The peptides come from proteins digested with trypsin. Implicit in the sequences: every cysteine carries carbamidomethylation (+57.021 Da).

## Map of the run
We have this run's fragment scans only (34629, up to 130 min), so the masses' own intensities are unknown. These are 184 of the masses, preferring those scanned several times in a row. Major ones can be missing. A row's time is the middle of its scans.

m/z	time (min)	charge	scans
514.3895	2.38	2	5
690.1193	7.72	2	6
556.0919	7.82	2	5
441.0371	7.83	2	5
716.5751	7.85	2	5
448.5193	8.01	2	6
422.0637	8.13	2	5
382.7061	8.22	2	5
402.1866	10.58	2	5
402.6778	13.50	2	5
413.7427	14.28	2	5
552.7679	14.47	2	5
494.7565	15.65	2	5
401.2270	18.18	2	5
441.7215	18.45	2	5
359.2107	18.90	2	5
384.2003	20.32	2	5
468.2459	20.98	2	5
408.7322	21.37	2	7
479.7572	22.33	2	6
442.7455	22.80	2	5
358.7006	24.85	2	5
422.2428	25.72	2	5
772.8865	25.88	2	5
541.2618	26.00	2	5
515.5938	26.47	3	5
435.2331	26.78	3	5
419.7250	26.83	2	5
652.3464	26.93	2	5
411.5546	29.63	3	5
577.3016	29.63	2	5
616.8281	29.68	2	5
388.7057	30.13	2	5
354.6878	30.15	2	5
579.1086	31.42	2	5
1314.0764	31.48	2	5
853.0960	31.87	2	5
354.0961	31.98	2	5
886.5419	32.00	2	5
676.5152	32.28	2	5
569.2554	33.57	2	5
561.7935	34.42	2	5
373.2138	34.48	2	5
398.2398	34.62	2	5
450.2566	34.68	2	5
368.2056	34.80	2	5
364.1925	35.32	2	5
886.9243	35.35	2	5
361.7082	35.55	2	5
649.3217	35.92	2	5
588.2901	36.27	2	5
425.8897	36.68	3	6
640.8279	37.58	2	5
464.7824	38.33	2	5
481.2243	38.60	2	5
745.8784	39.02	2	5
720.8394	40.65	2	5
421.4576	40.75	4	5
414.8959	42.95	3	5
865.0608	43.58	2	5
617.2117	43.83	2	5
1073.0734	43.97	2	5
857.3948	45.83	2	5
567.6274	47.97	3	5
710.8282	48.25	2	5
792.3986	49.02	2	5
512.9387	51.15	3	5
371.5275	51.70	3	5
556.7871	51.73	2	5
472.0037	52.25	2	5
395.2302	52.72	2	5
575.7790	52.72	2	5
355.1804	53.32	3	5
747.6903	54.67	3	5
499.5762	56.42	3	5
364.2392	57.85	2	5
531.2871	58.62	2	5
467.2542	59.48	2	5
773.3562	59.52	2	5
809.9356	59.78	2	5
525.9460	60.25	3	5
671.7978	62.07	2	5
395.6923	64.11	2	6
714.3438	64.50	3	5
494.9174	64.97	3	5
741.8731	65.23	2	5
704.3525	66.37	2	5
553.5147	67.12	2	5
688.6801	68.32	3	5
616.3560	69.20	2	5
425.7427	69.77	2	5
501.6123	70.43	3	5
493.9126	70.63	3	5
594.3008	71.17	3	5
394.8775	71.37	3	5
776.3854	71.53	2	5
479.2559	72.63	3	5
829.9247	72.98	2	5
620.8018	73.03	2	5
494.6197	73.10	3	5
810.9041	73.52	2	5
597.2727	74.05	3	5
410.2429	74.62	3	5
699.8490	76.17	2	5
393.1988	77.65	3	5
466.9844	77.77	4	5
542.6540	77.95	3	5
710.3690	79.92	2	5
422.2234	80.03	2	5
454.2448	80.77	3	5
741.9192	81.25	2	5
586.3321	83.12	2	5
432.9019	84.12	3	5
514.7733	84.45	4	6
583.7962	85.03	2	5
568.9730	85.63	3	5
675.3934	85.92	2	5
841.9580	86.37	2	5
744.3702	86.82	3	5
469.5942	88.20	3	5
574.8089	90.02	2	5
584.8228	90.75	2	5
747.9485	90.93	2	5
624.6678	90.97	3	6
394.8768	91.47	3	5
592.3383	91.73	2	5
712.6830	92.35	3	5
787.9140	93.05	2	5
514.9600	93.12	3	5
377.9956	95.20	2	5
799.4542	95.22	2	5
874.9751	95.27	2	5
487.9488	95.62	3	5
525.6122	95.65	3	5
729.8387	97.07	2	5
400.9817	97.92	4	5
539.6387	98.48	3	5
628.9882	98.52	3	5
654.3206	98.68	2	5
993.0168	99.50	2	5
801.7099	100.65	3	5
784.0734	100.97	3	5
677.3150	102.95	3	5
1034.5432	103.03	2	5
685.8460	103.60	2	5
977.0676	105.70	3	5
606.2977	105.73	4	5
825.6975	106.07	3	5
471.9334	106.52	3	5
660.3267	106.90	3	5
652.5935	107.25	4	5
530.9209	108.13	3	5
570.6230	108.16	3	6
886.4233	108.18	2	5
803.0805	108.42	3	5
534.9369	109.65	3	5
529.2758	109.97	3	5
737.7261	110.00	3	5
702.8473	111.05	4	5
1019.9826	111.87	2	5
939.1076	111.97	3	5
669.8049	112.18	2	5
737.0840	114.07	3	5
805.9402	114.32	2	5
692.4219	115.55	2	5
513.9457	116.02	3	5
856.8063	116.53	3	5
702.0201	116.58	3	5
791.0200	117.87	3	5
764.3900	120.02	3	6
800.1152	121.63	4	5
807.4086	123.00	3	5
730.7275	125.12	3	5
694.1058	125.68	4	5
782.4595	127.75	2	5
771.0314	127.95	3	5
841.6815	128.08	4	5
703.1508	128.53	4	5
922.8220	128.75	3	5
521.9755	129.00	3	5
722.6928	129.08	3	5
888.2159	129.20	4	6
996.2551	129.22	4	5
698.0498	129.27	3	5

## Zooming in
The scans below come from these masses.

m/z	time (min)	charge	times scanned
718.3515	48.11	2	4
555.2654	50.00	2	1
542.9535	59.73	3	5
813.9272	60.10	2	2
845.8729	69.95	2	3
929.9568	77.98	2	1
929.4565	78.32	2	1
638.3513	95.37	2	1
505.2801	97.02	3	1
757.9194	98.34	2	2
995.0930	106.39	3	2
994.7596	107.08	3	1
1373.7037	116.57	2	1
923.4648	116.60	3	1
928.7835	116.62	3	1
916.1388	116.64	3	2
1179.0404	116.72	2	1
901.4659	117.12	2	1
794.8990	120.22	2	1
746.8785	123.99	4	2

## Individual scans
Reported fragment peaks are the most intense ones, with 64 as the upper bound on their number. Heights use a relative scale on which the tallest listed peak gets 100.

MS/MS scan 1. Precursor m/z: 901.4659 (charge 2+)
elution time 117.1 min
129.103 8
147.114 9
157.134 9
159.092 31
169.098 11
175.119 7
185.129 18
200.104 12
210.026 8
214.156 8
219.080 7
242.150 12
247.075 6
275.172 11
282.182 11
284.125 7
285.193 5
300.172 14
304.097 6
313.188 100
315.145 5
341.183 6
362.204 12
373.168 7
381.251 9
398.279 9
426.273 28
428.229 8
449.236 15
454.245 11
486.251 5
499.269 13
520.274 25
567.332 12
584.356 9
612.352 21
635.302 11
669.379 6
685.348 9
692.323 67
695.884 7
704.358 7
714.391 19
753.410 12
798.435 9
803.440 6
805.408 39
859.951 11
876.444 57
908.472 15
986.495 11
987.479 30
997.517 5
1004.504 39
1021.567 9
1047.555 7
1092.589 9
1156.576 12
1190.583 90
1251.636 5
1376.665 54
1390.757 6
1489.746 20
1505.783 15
Labelled peaks: y1 (147.114); y3 (275.172); y4 (362.204); y5 (449.236); y6 (520.274); y7 (635.302); y8 (692.323); y9 (805.408); y10 (876.444); y11 (1004.504); y12 (1190.583); y13 (1376.665); y14 (1489.746); b2 (185.129); b3 (313.188); b4 (426.273); b5 (612.352); b6 (798.435); y1-H2O (129.103); y11-H2O (986.495); y11-NH3 (987.479); b7-H2O (908.472); a2 (157.134); a3 (285.193); a4 (398.279); a5 (584.356); int. AQ (200.104); int. QL-CO (214.156); int. QL (242.150); int. LW (300.172); int. WQ (315.145); int. WW (373.168); int. QLW (428.229); int. LWW (486.251); int. AQLW (499.269); imm W (159.092)
Leading candidate: LAQLWWQAIGDASSGAK
Confidence: 99%

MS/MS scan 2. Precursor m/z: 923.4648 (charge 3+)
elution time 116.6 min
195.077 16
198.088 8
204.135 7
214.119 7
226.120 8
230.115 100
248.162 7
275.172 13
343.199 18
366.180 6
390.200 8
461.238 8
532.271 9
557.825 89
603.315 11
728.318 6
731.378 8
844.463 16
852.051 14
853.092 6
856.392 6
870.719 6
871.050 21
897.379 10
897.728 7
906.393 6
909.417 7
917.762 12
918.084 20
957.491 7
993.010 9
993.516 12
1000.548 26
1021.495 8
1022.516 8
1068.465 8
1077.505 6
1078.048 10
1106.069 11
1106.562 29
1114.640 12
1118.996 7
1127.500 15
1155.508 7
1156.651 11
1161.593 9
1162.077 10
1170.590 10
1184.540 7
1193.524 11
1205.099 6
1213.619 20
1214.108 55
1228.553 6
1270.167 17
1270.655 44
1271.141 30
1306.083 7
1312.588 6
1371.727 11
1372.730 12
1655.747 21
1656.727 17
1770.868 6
Labelled peaks: y2 (204.135); y3 (275.172); y4 (390.200); y5 (461.238); y6 (532.271); y7 (603.315); y8 (731.378); y9 (844.463); y11 (1000.548); y13 (1156.651); y16 (1371.727); y25^2 (1106.069); y27^2 (1213.619); b2 (230.115); b3 (343.199); b10 (1021.495); b11 (1184.540); y26-NH3^2 (1161.593); y27-NH3^2 (1205.099); int. AAA (214.119); y25^2 iso1 (1106.562); y16 iso1 (1372.730)
Leading candidate: TQISQGADVVYAAAGGTGVGVLQAAADAGK with a sodium ion in place of a proton (+21.982 Da); the site is not settled
Confidence: 90%

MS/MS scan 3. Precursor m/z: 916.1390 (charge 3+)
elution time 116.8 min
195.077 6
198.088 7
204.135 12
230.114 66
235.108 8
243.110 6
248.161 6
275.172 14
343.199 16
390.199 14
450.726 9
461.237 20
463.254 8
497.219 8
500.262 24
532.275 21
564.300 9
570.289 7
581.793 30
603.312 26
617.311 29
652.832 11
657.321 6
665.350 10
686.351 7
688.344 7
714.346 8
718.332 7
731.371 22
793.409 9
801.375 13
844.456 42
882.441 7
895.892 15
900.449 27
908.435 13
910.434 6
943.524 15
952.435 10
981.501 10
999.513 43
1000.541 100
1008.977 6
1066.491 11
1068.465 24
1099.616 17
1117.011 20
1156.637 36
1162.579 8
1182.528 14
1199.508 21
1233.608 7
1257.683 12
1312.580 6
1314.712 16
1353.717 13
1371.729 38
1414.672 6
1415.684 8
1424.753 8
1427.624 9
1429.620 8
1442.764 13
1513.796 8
Against scan 2, the neutral mass is about 21.98 Da lighter. Shared peaks include that scan's y5, y6, y7, y8, y9, y11, y13 and y16. Shifted by that mass: scan 2's b10 to 999.513, b11 to 1162.579.
Labelled peaks: y2 (204.135); y3 (275.172); y4 (390.199); y5 (461.237); y6 (532.275); y7 (603.312); y8 (731.371); y9 (844.456); y10 (943.524); y11 (1000.541); y12 (1099.616); y13 (1156.637); y14 (1257.683); y15 (1314.712); y16 (1371.729); y17 (1442.764); y18 (1513.796); b2 (230.114); b3 (343.199); b7 (686.351); b8 (801.375); b9 (900.449); b10 (999.513); b11 (1162.579); b12 (1233.608); y8-NH3 (714.346); y16-H2O (1353.717); y17-H2O (1424.753); b9-H2O (882.441); b10-H2O (981.501); b15-NH3 (1415.684); int. YA (235.108)
Leading candidate: TQISQGADVVYAAAGGTGVGVLQAAADAGK
Confidence: 99%

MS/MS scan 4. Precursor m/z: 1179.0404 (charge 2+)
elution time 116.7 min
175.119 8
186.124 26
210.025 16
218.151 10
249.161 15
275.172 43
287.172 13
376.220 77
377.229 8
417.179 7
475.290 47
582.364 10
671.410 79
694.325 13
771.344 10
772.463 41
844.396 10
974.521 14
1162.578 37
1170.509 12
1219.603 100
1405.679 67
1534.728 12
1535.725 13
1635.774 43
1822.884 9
Labelled peaks: y2 (218.151); y3 (275.172); y4 (376.220); y5 (475.290); y7 (671.410); y8 (772.463); y10 (974.521); y12 (1162.578); y13 (1219.603); y14 (1405.679); y15 (1534.728); y16 (1635.774); a2 (249.161); int. GK (186.124); int. TGK (287.172); int. WTE (417.179); int. PVVTGK (582.364); y15 iso1 (1535.725)
Leading candidate: LYDGSWTEWGGMSDTPVVTGKA
Confidence: 99%

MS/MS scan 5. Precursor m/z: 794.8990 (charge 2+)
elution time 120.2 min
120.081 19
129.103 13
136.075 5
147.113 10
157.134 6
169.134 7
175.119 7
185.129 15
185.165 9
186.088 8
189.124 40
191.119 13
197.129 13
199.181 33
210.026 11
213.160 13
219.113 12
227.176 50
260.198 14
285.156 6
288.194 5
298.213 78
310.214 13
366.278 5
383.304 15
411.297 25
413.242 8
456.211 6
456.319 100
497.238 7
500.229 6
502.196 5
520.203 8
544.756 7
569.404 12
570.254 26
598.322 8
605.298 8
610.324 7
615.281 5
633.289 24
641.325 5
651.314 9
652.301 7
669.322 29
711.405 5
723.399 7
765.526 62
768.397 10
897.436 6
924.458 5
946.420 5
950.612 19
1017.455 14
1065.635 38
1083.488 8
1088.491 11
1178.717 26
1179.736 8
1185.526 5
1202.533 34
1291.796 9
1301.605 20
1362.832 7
Labelled peaks: y2 (189.124); y3 (288.194); b2 (219.113); b5 (520.203); b6 (633.289); b9 (946.420); b10 (1017.455); b11 (1088.491); b12 (1202.533); b13 (1301.605); b5-H2O (502.196); b6-H2O (615.281); a2 (191.119); a6 (605.298); int. ANV (285.156); int. PESAA (456.211); int. PESAAN (570.254); imm F (120.081)
Leading candidate: AFGEDLPESAANVVLG
Confidence: 99%
Apparently also in the isolation window: LLALLDGQPVIPVLK (2+, m/z 795.01): y1 (147.113); b2 (227.176); y2 (260.198); b3 (298.213); b4 (411.297); y4 (456.319); y5 (569.404); y7 (765.526); y9 (950.612); y10 (1065.635); y11 (1178.717); y12 (1291.796); y13 (1362.832)

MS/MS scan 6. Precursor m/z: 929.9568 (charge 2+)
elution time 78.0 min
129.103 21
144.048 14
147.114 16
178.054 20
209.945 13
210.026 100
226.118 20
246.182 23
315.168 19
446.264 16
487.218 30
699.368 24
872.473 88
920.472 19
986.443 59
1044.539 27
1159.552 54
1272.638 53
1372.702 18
Labelled peaks: y1 (147.114); y2 (246.182); y4 (446.264); y8 (872.473); y10 (1044.539); y11 (1159.552); y12 (1272.638); b3 (315.168); b5 (487.218); b7 (699.368); b10 (986.443); y1-H2O (129.103); b2-H2O (226.118)
Leading candidate: DKAGDVIDGDPETVAEVK as its M+1 isotope
Confidence: 99%

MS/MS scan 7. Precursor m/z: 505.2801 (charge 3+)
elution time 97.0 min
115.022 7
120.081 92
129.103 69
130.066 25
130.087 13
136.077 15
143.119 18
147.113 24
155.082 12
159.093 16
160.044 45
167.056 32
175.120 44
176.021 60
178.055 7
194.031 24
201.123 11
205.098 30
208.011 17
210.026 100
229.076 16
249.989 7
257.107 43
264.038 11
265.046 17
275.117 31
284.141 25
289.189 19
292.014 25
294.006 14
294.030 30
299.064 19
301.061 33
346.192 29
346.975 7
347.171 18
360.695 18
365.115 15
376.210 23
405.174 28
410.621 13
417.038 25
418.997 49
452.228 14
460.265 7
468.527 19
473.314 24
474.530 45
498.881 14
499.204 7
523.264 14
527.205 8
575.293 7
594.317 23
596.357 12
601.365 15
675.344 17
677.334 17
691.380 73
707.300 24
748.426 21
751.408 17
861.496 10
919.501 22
Labelled peaks: y1 (147.113); y3 (289.189); y5 (473.314); y6 (601.365); y7 (748.426); b5 (452.228); b6 (523.264); y1-H2O (129.103); y1-NH3 (130.087); y2-NH3 (201.123); b8-H2O (677.334); b15-H2O^2 (675.344); imm F (120.081)
Leading candidate: SHAGVAATAFQALAAK
Confidence: 80%

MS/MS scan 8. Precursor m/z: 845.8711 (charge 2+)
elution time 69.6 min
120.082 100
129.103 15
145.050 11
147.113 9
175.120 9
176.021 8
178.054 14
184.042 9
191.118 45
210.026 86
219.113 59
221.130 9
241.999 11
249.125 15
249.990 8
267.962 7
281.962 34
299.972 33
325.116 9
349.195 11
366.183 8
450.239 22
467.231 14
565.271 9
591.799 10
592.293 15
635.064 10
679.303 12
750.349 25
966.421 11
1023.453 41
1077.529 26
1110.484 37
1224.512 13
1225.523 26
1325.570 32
Labelled peaks: y1 (147.113); y3 (349.195); y4 (450.239); y5 (565.271); y6 (679.303); y7 (750.349); y9 (966.421); y10 (1023.453); y11 (1110.484); y12 (1224.512); y13 (1325.570); b2 (219.113); b3 (366.183); b4 (467.231); y1-H2O (129.103); a2 (191.118); int. FT-CO (221.130); int. FT (249.125); imm F (120.082)
Leading candidate: AFFTNSGSEANDTAMK
Confidence: 99%

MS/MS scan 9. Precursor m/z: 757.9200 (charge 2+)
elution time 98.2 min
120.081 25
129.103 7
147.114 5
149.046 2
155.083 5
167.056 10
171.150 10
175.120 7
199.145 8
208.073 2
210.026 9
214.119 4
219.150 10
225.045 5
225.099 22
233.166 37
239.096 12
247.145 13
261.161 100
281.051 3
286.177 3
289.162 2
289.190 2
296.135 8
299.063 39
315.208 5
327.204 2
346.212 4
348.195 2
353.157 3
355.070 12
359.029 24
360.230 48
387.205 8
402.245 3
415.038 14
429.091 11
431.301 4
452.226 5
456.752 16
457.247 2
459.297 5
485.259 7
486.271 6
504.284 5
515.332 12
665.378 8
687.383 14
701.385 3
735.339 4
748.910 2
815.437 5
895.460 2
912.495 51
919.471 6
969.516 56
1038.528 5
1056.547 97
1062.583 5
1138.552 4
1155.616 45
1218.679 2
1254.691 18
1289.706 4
Labelled peaks: none
Leading candidate: no confident match

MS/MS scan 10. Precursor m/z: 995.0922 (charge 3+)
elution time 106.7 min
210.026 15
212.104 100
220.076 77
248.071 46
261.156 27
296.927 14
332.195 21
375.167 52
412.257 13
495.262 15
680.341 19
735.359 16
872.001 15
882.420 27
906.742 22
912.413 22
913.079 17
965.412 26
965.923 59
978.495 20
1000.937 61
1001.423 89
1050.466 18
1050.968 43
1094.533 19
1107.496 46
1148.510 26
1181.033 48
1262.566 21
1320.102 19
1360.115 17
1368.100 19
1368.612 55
Labelled peaks: y2 (261.156); y3 (332.195); y4 (495.262); y6 (680.341); y8 (882.420); y10 (1148.510); y16^2 (965.412); y17^2 (1000.937); y18^2 (1050.466); y19^2 (1107.496); y20^2 (1181.033); y21^2 (1262.566); y23^2 (1368.100); y23^3 (912.413); b2 (248.071); a2 (220.076); int. PN (212.104); int. PNY (375.167); y18^2 iso1 (1050.968); y23^2 iso1 (1368.612)
Leading candidate: CSPNYFNVAYQNDNFHEAMGQYANK as its M+1 isotope
Confidence: 98%

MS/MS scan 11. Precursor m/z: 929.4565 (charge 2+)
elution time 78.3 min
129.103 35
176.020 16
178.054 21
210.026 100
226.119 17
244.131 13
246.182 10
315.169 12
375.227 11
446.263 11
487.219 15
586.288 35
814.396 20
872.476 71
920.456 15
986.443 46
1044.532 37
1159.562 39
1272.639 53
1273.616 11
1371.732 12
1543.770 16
Labelled peaks: y2 (246.182); y3 (375.227); y4 (446.263); y8 (872.476); y10 (1044.532); y11 (1159.562); y12 (1272.639); y13 (1371.732); y15 (1543.770); b2 (244.131); b3 (315.169); b5 (487.219); b6 (586.288); b8 (814.396); b10 (986.443); y1-H2O (129.103); b2-H2O (226.119); p-H2O^2 (920.456)
Leading candidate: DKAGDVIDGDPETVAEVK
Confidence: 99%

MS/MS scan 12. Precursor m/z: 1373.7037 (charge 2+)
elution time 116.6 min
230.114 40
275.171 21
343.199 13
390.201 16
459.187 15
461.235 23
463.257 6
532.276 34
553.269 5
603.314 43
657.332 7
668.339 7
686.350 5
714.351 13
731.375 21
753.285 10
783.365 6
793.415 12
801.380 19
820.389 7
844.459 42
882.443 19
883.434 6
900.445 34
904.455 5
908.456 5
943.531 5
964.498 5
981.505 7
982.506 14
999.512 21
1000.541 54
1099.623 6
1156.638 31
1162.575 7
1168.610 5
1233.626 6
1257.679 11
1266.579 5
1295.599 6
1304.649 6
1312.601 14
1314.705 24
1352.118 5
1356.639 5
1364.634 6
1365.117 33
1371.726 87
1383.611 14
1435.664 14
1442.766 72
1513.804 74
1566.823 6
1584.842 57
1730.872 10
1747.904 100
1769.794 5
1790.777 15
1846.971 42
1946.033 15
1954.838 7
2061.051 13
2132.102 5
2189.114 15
Same neutral mass as scan 3, in a different charge state and at about the same time. The peaks in common include scan 3's y11, y12, y13, y14, y15, y16, y17 and y18.
Labelled peaks: y3 (275.171); y4 (390.201); y5 (461.235); y6 (532.276); y7 (603.314); y8 (731.375); y9 (844.459); y10 (943.531); y11 (1000.541); y12 (1099.623); y13 (1156.638); y14 (1257.679); y15 (1314.705); y16 (1371.726); y17 (1442.766); y18 (1513.804); y19 (1584.842); y20 (1747.904); y21 (1846.971); y22 (1946.033); y23 (2061.051); y24 (2132.102); y25 (2189.114); b2 (230.114); b3 (343.199); b7 (686.350); b8 (801.380); b9 (900.445); b10 (999.512); b11 (1162.575); b12 (1233.626); b13 (1304.649); y8-NH3 (714.351); y19-H2O (1566.823); y20-NH3 (1730.872); b7-H2O (668.339); b8-H2O (783.365); b9-H2O (882.443); b10-H2O (981.505)
Leading candidate: TQISQGADVVYAAAGGTGVGVLQAAADAGK
Confidence: 99%

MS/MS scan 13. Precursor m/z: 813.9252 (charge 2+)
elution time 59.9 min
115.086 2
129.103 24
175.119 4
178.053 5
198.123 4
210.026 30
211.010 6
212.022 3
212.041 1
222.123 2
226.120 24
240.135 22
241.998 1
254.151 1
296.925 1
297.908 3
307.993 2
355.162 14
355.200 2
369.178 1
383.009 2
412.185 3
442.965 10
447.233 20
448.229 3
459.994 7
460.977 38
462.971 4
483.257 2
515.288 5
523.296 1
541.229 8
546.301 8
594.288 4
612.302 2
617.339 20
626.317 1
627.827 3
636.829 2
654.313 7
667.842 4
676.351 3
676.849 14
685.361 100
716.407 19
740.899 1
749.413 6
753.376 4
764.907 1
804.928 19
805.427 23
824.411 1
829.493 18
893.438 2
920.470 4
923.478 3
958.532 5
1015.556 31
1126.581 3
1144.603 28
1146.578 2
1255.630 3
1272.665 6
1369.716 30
Labelled peaks: y1 (175.119); y5 (447.233); y6 (546.301); y7 (617.339); y8 (716.407); y9 (829.493); y10 (958.532); y11 (1015.556); y12 (1144.603); y13 (1272.665); y13^2 (636.829); y14 (1369.716); y14^2 (685.361); y15^2 (749.413); b3 (355.200); b4 (483.257); b5 (612.302); y12-H2O (1126.581); y13-NH3 (1255.630); y13-H2O^2 (627.827); y14-H2O^2 (676.351); y14-NH3^2 (676.849); y15-NH3^2 (740.899); b2-H2O (240.135); b5-H2O (594.288); b8-H2O (893.438); p-H2O^2 (804.928); int. PQ-CO (198.123); int. PQ (226.120); int. PQE (355.162); int. PQEG (412.185); int. PQEGE (541.229); int. PQEGEI (654.313); p-H2O^2 iso1 (805.427)
Leading candidate: EKPQEGEIVAVGSGAR
Confidence: 99%

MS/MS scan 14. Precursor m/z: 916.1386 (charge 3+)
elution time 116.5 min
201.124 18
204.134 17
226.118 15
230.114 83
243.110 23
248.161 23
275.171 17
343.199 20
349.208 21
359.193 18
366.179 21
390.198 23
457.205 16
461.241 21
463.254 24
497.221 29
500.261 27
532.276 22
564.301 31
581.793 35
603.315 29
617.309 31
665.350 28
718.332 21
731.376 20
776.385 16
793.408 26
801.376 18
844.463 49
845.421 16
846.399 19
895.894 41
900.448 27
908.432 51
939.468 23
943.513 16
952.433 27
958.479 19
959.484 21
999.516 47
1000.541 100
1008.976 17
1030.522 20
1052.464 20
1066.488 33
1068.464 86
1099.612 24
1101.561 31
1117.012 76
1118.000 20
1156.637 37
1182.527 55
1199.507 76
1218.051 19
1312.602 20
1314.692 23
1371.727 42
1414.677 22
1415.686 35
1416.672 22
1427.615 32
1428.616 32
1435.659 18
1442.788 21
The same neutral mass as scan 12, in a different charge state and at about the same time. Shared peaks include scan 12's y9, y10, y11, y12, y13, y15, y16 and y17.
Labelled peaks: y2 (204.134); y3 (275.171); y4 (390.198); y5 (461.241); y6 (532.276); y7 (603.315); y8 (731.376); y9 (844.463); y10 (943.513); y11 (1000.541); y12 (1099.612); y13 (1156.637); y15 (1314.692); y16 (1371.727); y17 (1442.788); b2 (230.114); b3 (343.199); b8 (801.376); b9 (900.448); b10 (999.516); y10-H2O^2 (463.254); b15-H2O (1414.677); b15-NH3 (1415.686)
Leading candidate: TQISQGADVVYAAAGGTGVGVLQAAADAGK
Confidence: 99%

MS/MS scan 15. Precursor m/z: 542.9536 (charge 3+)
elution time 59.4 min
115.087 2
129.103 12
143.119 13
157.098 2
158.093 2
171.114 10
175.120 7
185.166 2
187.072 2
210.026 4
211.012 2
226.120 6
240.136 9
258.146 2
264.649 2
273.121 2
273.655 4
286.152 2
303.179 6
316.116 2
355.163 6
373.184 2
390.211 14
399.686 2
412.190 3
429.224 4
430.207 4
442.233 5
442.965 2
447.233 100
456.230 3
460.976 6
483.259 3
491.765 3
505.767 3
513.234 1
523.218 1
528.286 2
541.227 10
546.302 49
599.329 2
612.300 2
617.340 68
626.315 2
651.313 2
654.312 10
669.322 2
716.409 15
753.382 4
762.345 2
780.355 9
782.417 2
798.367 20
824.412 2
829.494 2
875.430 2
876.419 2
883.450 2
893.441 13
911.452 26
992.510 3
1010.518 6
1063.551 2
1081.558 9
The same neutral mass as scan 13, at another charge. The peaks in common include scan 13's b4, b5, y1, y5, y6, y7, y8 and y9.
Labelled peaks: y1 (175.120); y3 (303.179); y4 (390.211); y5 (447.233); y6 (546.302); y6^2 (273.655); y7 (617.340); y8 (716.409); y9 (829.494); b2 (258.146); b4 (483.259); b5 (612.300); b6 (669.322); b7 (798.367); b7^2 (399.686); b8 (911.452); b8^2 (456.230); b9 (1010.518); b9^2 (505.767); b10 (1081.558); y1-NH3 (158.093); y3-NH3 (286.152); y4-NH3 (373.184); y5-H2O (429.224); y5-NH3 (430.207); y6-H2O^2 (264.649); y7-H2O (599.329); b2-H2O (240.136); b6-H2O (651.313); b7-H2O (780.355); b8-H2O (893.441); b9-H2O (992.510); b10-H2O (1063.551); a8 (883.450); int. VG-CO (129.103); int. VA-CO (143.119); int. VG (157.098); int. VA (171.114); int. EG (187.072); int. PQ (226.120); int. GSGA (273.121); int. EGE (316.116); int. PQE (355.163); int. PQEGE (541.227); int. PQEGEI (654.312)
Leading candidate: EKPQEGEIVAVGSGAR
Confidence: 99%

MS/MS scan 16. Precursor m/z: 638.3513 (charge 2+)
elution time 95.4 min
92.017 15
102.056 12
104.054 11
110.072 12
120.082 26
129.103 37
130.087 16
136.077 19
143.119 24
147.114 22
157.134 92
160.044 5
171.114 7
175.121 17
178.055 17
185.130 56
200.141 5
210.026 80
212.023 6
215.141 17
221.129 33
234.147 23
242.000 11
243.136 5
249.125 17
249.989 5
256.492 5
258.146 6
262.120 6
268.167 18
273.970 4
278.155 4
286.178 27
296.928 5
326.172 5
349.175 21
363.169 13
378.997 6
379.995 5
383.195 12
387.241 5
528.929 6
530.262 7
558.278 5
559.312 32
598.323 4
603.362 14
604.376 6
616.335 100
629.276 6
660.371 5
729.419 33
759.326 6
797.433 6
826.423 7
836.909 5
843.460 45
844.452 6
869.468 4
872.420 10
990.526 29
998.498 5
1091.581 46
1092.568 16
Labelled peaks: y1 (147.114); y2 (234.147); y3 (349.175); y5 (559.312); y6 (616.335); y7 (729.419); y8 (843.460); y9 (990.526); y10 (1091.581); b2 (185.130); b3 (286.178); b6 (660.371); y1-H2O (129.103); y1-NH3 (130.087); y6-H2O (598.323); b3-H2O (268.167); b5-NH3 (530.262); a2 (157.134); int. IG-CO (143.119); int. IG (171.114); int. IT (215.141); int. TF-CO (221.129); int. TF (249.125); int. FN (262.120); int. PID (326.172); int. TFN (363.169); int. GPID (383.195); imm F (120.082)
Leading candidate: AITFNIGPIDSK
Confidence: 99%

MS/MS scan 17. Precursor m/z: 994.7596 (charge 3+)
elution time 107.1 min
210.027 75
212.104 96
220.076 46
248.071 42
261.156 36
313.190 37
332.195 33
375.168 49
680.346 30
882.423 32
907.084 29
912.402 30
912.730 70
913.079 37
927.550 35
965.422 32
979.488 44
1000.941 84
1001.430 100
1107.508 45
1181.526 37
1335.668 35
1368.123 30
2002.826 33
Labelled peaks: y2 (261.156); y3 (332.195); y6 (680.346); y8 (882.423); y16^2 (965.422); y17^2 (1000.941); y19^2 (1107.508); y23^2 (1368.123); b2 (248.071); a2 (220.076); int. PNY (375.168)
Leading candidate: CSPNYFNVAYQNDNFHEAMGQYANK
Confidence: 90%

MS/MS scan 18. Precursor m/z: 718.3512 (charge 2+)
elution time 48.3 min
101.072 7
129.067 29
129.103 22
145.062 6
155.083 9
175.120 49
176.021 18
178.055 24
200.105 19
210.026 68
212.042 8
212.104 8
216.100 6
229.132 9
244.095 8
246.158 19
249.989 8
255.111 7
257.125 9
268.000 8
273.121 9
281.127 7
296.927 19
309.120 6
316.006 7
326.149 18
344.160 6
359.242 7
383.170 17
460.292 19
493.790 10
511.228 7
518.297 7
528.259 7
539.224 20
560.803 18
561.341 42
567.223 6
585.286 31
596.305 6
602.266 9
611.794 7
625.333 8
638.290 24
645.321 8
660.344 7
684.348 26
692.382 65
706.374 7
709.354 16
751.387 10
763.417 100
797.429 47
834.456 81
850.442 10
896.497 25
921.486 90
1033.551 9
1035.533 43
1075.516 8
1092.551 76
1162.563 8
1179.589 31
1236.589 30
Labelled peaks: y1 (175.120); y2 (246.158); y3 (359.242); y4 (460.292); y5 (561.341); y6 (692.382); y7 (763.417); y8 (834.456); y9 (921.486); y10 (1035.533); y11 (1092.551); y12 (1179.589); b2 (129.067); b3 (200.105); b4 (257.125); b5 (344.160); y2-NH3 (229.132); y12-NH3 (1162.563); y14-H2O^2 (645.321); b5-H2O (326.149); b6-H2O (383.170); a2 (101.072); p-H2O^2 (709.354); int. GS (145.062); int. AGS (216.100); int. NSA-H2O (255.111); int. NSA (273.121)
Leading candidate: AGAGSGNSAAMTTLAR
Confidence: 99%
Apparently also in the isolation window: DAGASHVIVGHSER (2+, m/z 717.86): b3 (244.095); y4 (528.259); b6 (539.224); b7 (638.290); y6 (684.348); y7 (797.429); b9 (850.442); y8 (896.497)

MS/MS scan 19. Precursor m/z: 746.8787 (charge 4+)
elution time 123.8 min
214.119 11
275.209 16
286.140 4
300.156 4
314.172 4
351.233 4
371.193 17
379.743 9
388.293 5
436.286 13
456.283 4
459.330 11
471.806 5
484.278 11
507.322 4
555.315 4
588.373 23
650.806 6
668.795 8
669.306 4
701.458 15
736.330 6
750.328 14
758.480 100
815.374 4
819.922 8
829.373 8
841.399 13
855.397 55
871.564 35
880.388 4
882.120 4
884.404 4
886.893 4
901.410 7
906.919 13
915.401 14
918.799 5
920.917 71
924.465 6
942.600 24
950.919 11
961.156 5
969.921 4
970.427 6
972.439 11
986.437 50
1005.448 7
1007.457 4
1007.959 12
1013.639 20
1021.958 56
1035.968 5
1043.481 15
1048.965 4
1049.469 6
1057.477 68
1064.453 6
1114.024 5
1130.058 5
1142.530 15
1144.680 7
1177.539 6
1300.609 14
Labelled peaks: none
Leading candidate: not identified

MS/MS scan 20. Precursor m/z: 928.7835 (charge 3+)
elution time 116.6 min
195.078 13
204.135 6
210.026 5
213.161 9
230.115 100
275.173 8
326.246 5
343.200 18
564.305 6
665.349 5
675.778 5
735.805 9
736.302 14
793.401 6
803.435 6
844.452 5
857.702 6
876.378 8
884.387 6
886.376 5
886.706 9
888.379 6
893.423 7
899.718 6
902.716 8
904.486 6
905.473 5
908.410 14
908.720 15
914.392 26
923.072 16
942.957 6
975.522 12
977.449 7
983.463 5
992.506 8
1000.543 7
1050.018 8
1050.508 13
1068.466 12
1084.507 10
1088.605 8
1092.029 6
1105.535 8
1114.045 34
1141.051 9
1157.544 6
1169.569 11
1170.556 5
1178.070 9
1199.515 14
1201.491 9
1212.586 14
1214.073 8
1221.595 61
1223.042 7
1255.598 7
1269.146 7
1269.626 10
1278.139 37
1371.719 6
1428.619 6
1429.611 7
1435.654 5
Labelled peaks: none
Leading candidate: unidentified

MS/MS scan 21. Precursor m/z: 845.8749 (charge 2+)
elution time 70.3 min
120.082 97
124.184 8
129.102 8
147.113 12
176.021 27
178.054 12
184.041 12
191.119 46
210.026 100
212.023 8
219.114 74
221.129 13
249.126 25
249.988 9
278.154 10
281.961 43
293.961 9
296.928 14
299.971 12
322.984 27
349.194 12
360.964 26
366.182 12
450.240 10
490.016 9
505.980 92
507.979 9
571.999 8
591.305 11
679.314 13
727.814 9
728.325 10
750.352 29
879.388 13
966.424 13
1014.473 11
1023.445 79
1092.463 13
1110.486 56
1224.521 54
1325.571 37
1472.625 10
Same precursor as scan 8. Recurring here: scan 8's y4, y6, y7, y9, y10, y11, y12 and y13.
Labelled peaks: y1 (147.113); y2 (278.154); y3 (349.194); y4 (450.240); y6 (679.314); y7 (750.352); y8 (879.388); y9 (966.424); y10 (1023.445); y11 (1110.486); y12 (1224.521); y13 (1325.571); y14 (1472.625); b2 (219.114); b3 (366.182); y1-H2O (129.102); y11-H2O (1092.463); y14-H2O^2 (727.814); a2 (191.119); int. FT-CO (221.129); int. FT (249.126); imm F (120.082)
Leading candidate: AFFTNSGSEANDTAMK
Confidence: 99%

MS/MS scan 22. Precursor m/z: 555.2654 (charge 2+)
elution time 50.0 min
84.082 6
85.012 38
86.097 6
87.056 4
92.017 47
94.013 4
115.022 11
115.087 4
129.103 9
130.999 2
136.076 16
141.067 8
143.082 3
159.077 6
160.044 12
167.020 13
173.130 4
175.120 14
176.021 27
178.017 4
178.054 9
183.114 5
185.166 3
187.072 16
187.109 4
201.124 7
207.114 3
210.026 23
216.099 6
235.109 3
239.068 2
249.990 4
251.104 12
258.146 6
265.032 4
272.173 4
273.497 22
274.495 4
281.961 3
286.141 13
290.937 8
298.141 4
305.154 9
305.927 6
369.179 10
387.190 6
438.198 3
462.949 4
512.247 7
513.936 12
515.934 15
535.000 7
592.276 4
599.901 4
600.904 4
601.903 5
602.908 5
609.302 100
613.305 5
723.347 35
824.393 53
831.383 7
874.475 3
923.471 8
Labelled peaks: y1 (175.120); y4 (512.247); y5 (609.302); y5^2 (305.154); y6 (723.347); y7 (824.393); y8 (923.471); b2 (187.072); b3 (286.141); b4 (387.190); y5-NH3 (592.276); b4-H2O (369.179); a2 (159.077); a3 (258.146); int. VT-CO (173.130); int. VT-H2O (183.114); int. VT (201.124); int. TN (216.099); int. SY (251.104); imm N (87.056); imm Y (136.076)
Leading candidate: ADVTNPSSYR
Confidence: 99%

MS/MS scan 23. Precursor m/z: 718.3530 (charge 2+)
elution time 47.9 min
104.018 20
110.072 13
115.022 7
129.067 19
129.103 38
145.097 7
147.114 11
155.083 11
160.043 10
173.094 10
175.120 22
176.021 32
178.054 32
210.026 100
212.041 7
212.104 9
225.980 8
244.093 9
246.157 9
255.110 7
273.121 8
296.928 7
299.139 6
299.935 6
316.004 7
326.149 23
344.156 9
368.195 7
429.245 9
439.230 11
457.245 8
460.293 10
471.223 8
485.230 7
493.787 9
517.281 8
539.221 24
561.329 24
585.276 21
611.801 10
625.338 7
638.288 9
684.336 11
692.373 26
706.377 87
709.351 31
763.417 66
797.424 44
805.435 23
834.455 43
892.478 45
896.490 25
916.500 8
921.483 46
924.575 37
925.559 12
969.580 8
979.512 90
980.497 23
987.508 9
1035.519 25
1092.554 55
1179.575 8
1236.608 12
The same precursor as scan 18 and at about the same time. The peaks in common include that scan's y5, y6, y7, y8, y9, y10, y11 and y12.
Labelled peaks: y1 (175.120); y2 (246.157); y4 (460.293); y5 (561.329); y6 (692.373); y7 (763.417); y8 (834.455); y9 (921.483); y10 (1035.519); y11 (1092.554); y12 (1179.575); y13 (1236.608); b2 (129.067); b5 (344.156); b5-H2O (326.149); p-H2O^2 (709.351); int. NSA-H2O (255.110); int. NSA (273.121)
Leading candidate: AGAGSGNSAAMTTLAR
Confidence: 99%

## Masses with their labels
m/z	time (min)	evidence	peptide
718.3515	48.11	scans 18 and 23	AGAGSGNSAAMTTLAR
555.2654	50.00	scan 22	ADVTNPSSYR
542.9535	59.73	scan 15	EKPQEGEIVAVGSGAR
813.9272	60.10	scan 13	EKPQEGEIVAVGSGAR
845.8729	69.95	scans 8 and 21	AFFTNSGSEANDTAMK
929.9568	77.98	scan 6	DKAGDVIDGDPETVAEVK as its M+1 isotope
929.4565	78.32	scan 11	DKAGDVIDGDPETVAEVK
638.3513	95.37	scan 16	AITFNIGPIDSK
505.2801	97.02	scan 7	SHAGVAATAFQALAAK (uncertain)
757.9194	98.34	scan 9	unassigned
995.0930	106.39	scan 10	CSPNYFNVAYQNDNFHEAMGQYANK as its M+1 isotope
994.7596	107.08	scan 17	CSPNYFNVAYQNDNFHEAMGQYANK
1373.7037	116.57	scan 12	TQISQGADVVYAAAGGTGVGVLQAAADAGK
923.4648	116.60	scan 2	TQISQGADVVYAAAGGTGVGVLQAAADAGK with a sodium ion in place of a proton (+21.982 Da) (unlocalised)
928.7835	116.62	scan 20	unassigned
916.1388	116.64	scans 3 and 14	TQISQGADVVYAAAGGTGVGVLQAAADAGK
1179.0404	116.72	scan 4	LYDGSWTEWGGMSDTPVVTGKA
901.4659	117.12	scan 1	LAQLWWQAIGDASSGAK
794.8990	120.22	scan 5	AFGEDLPESAANVVLG
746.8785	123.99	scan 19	unassigned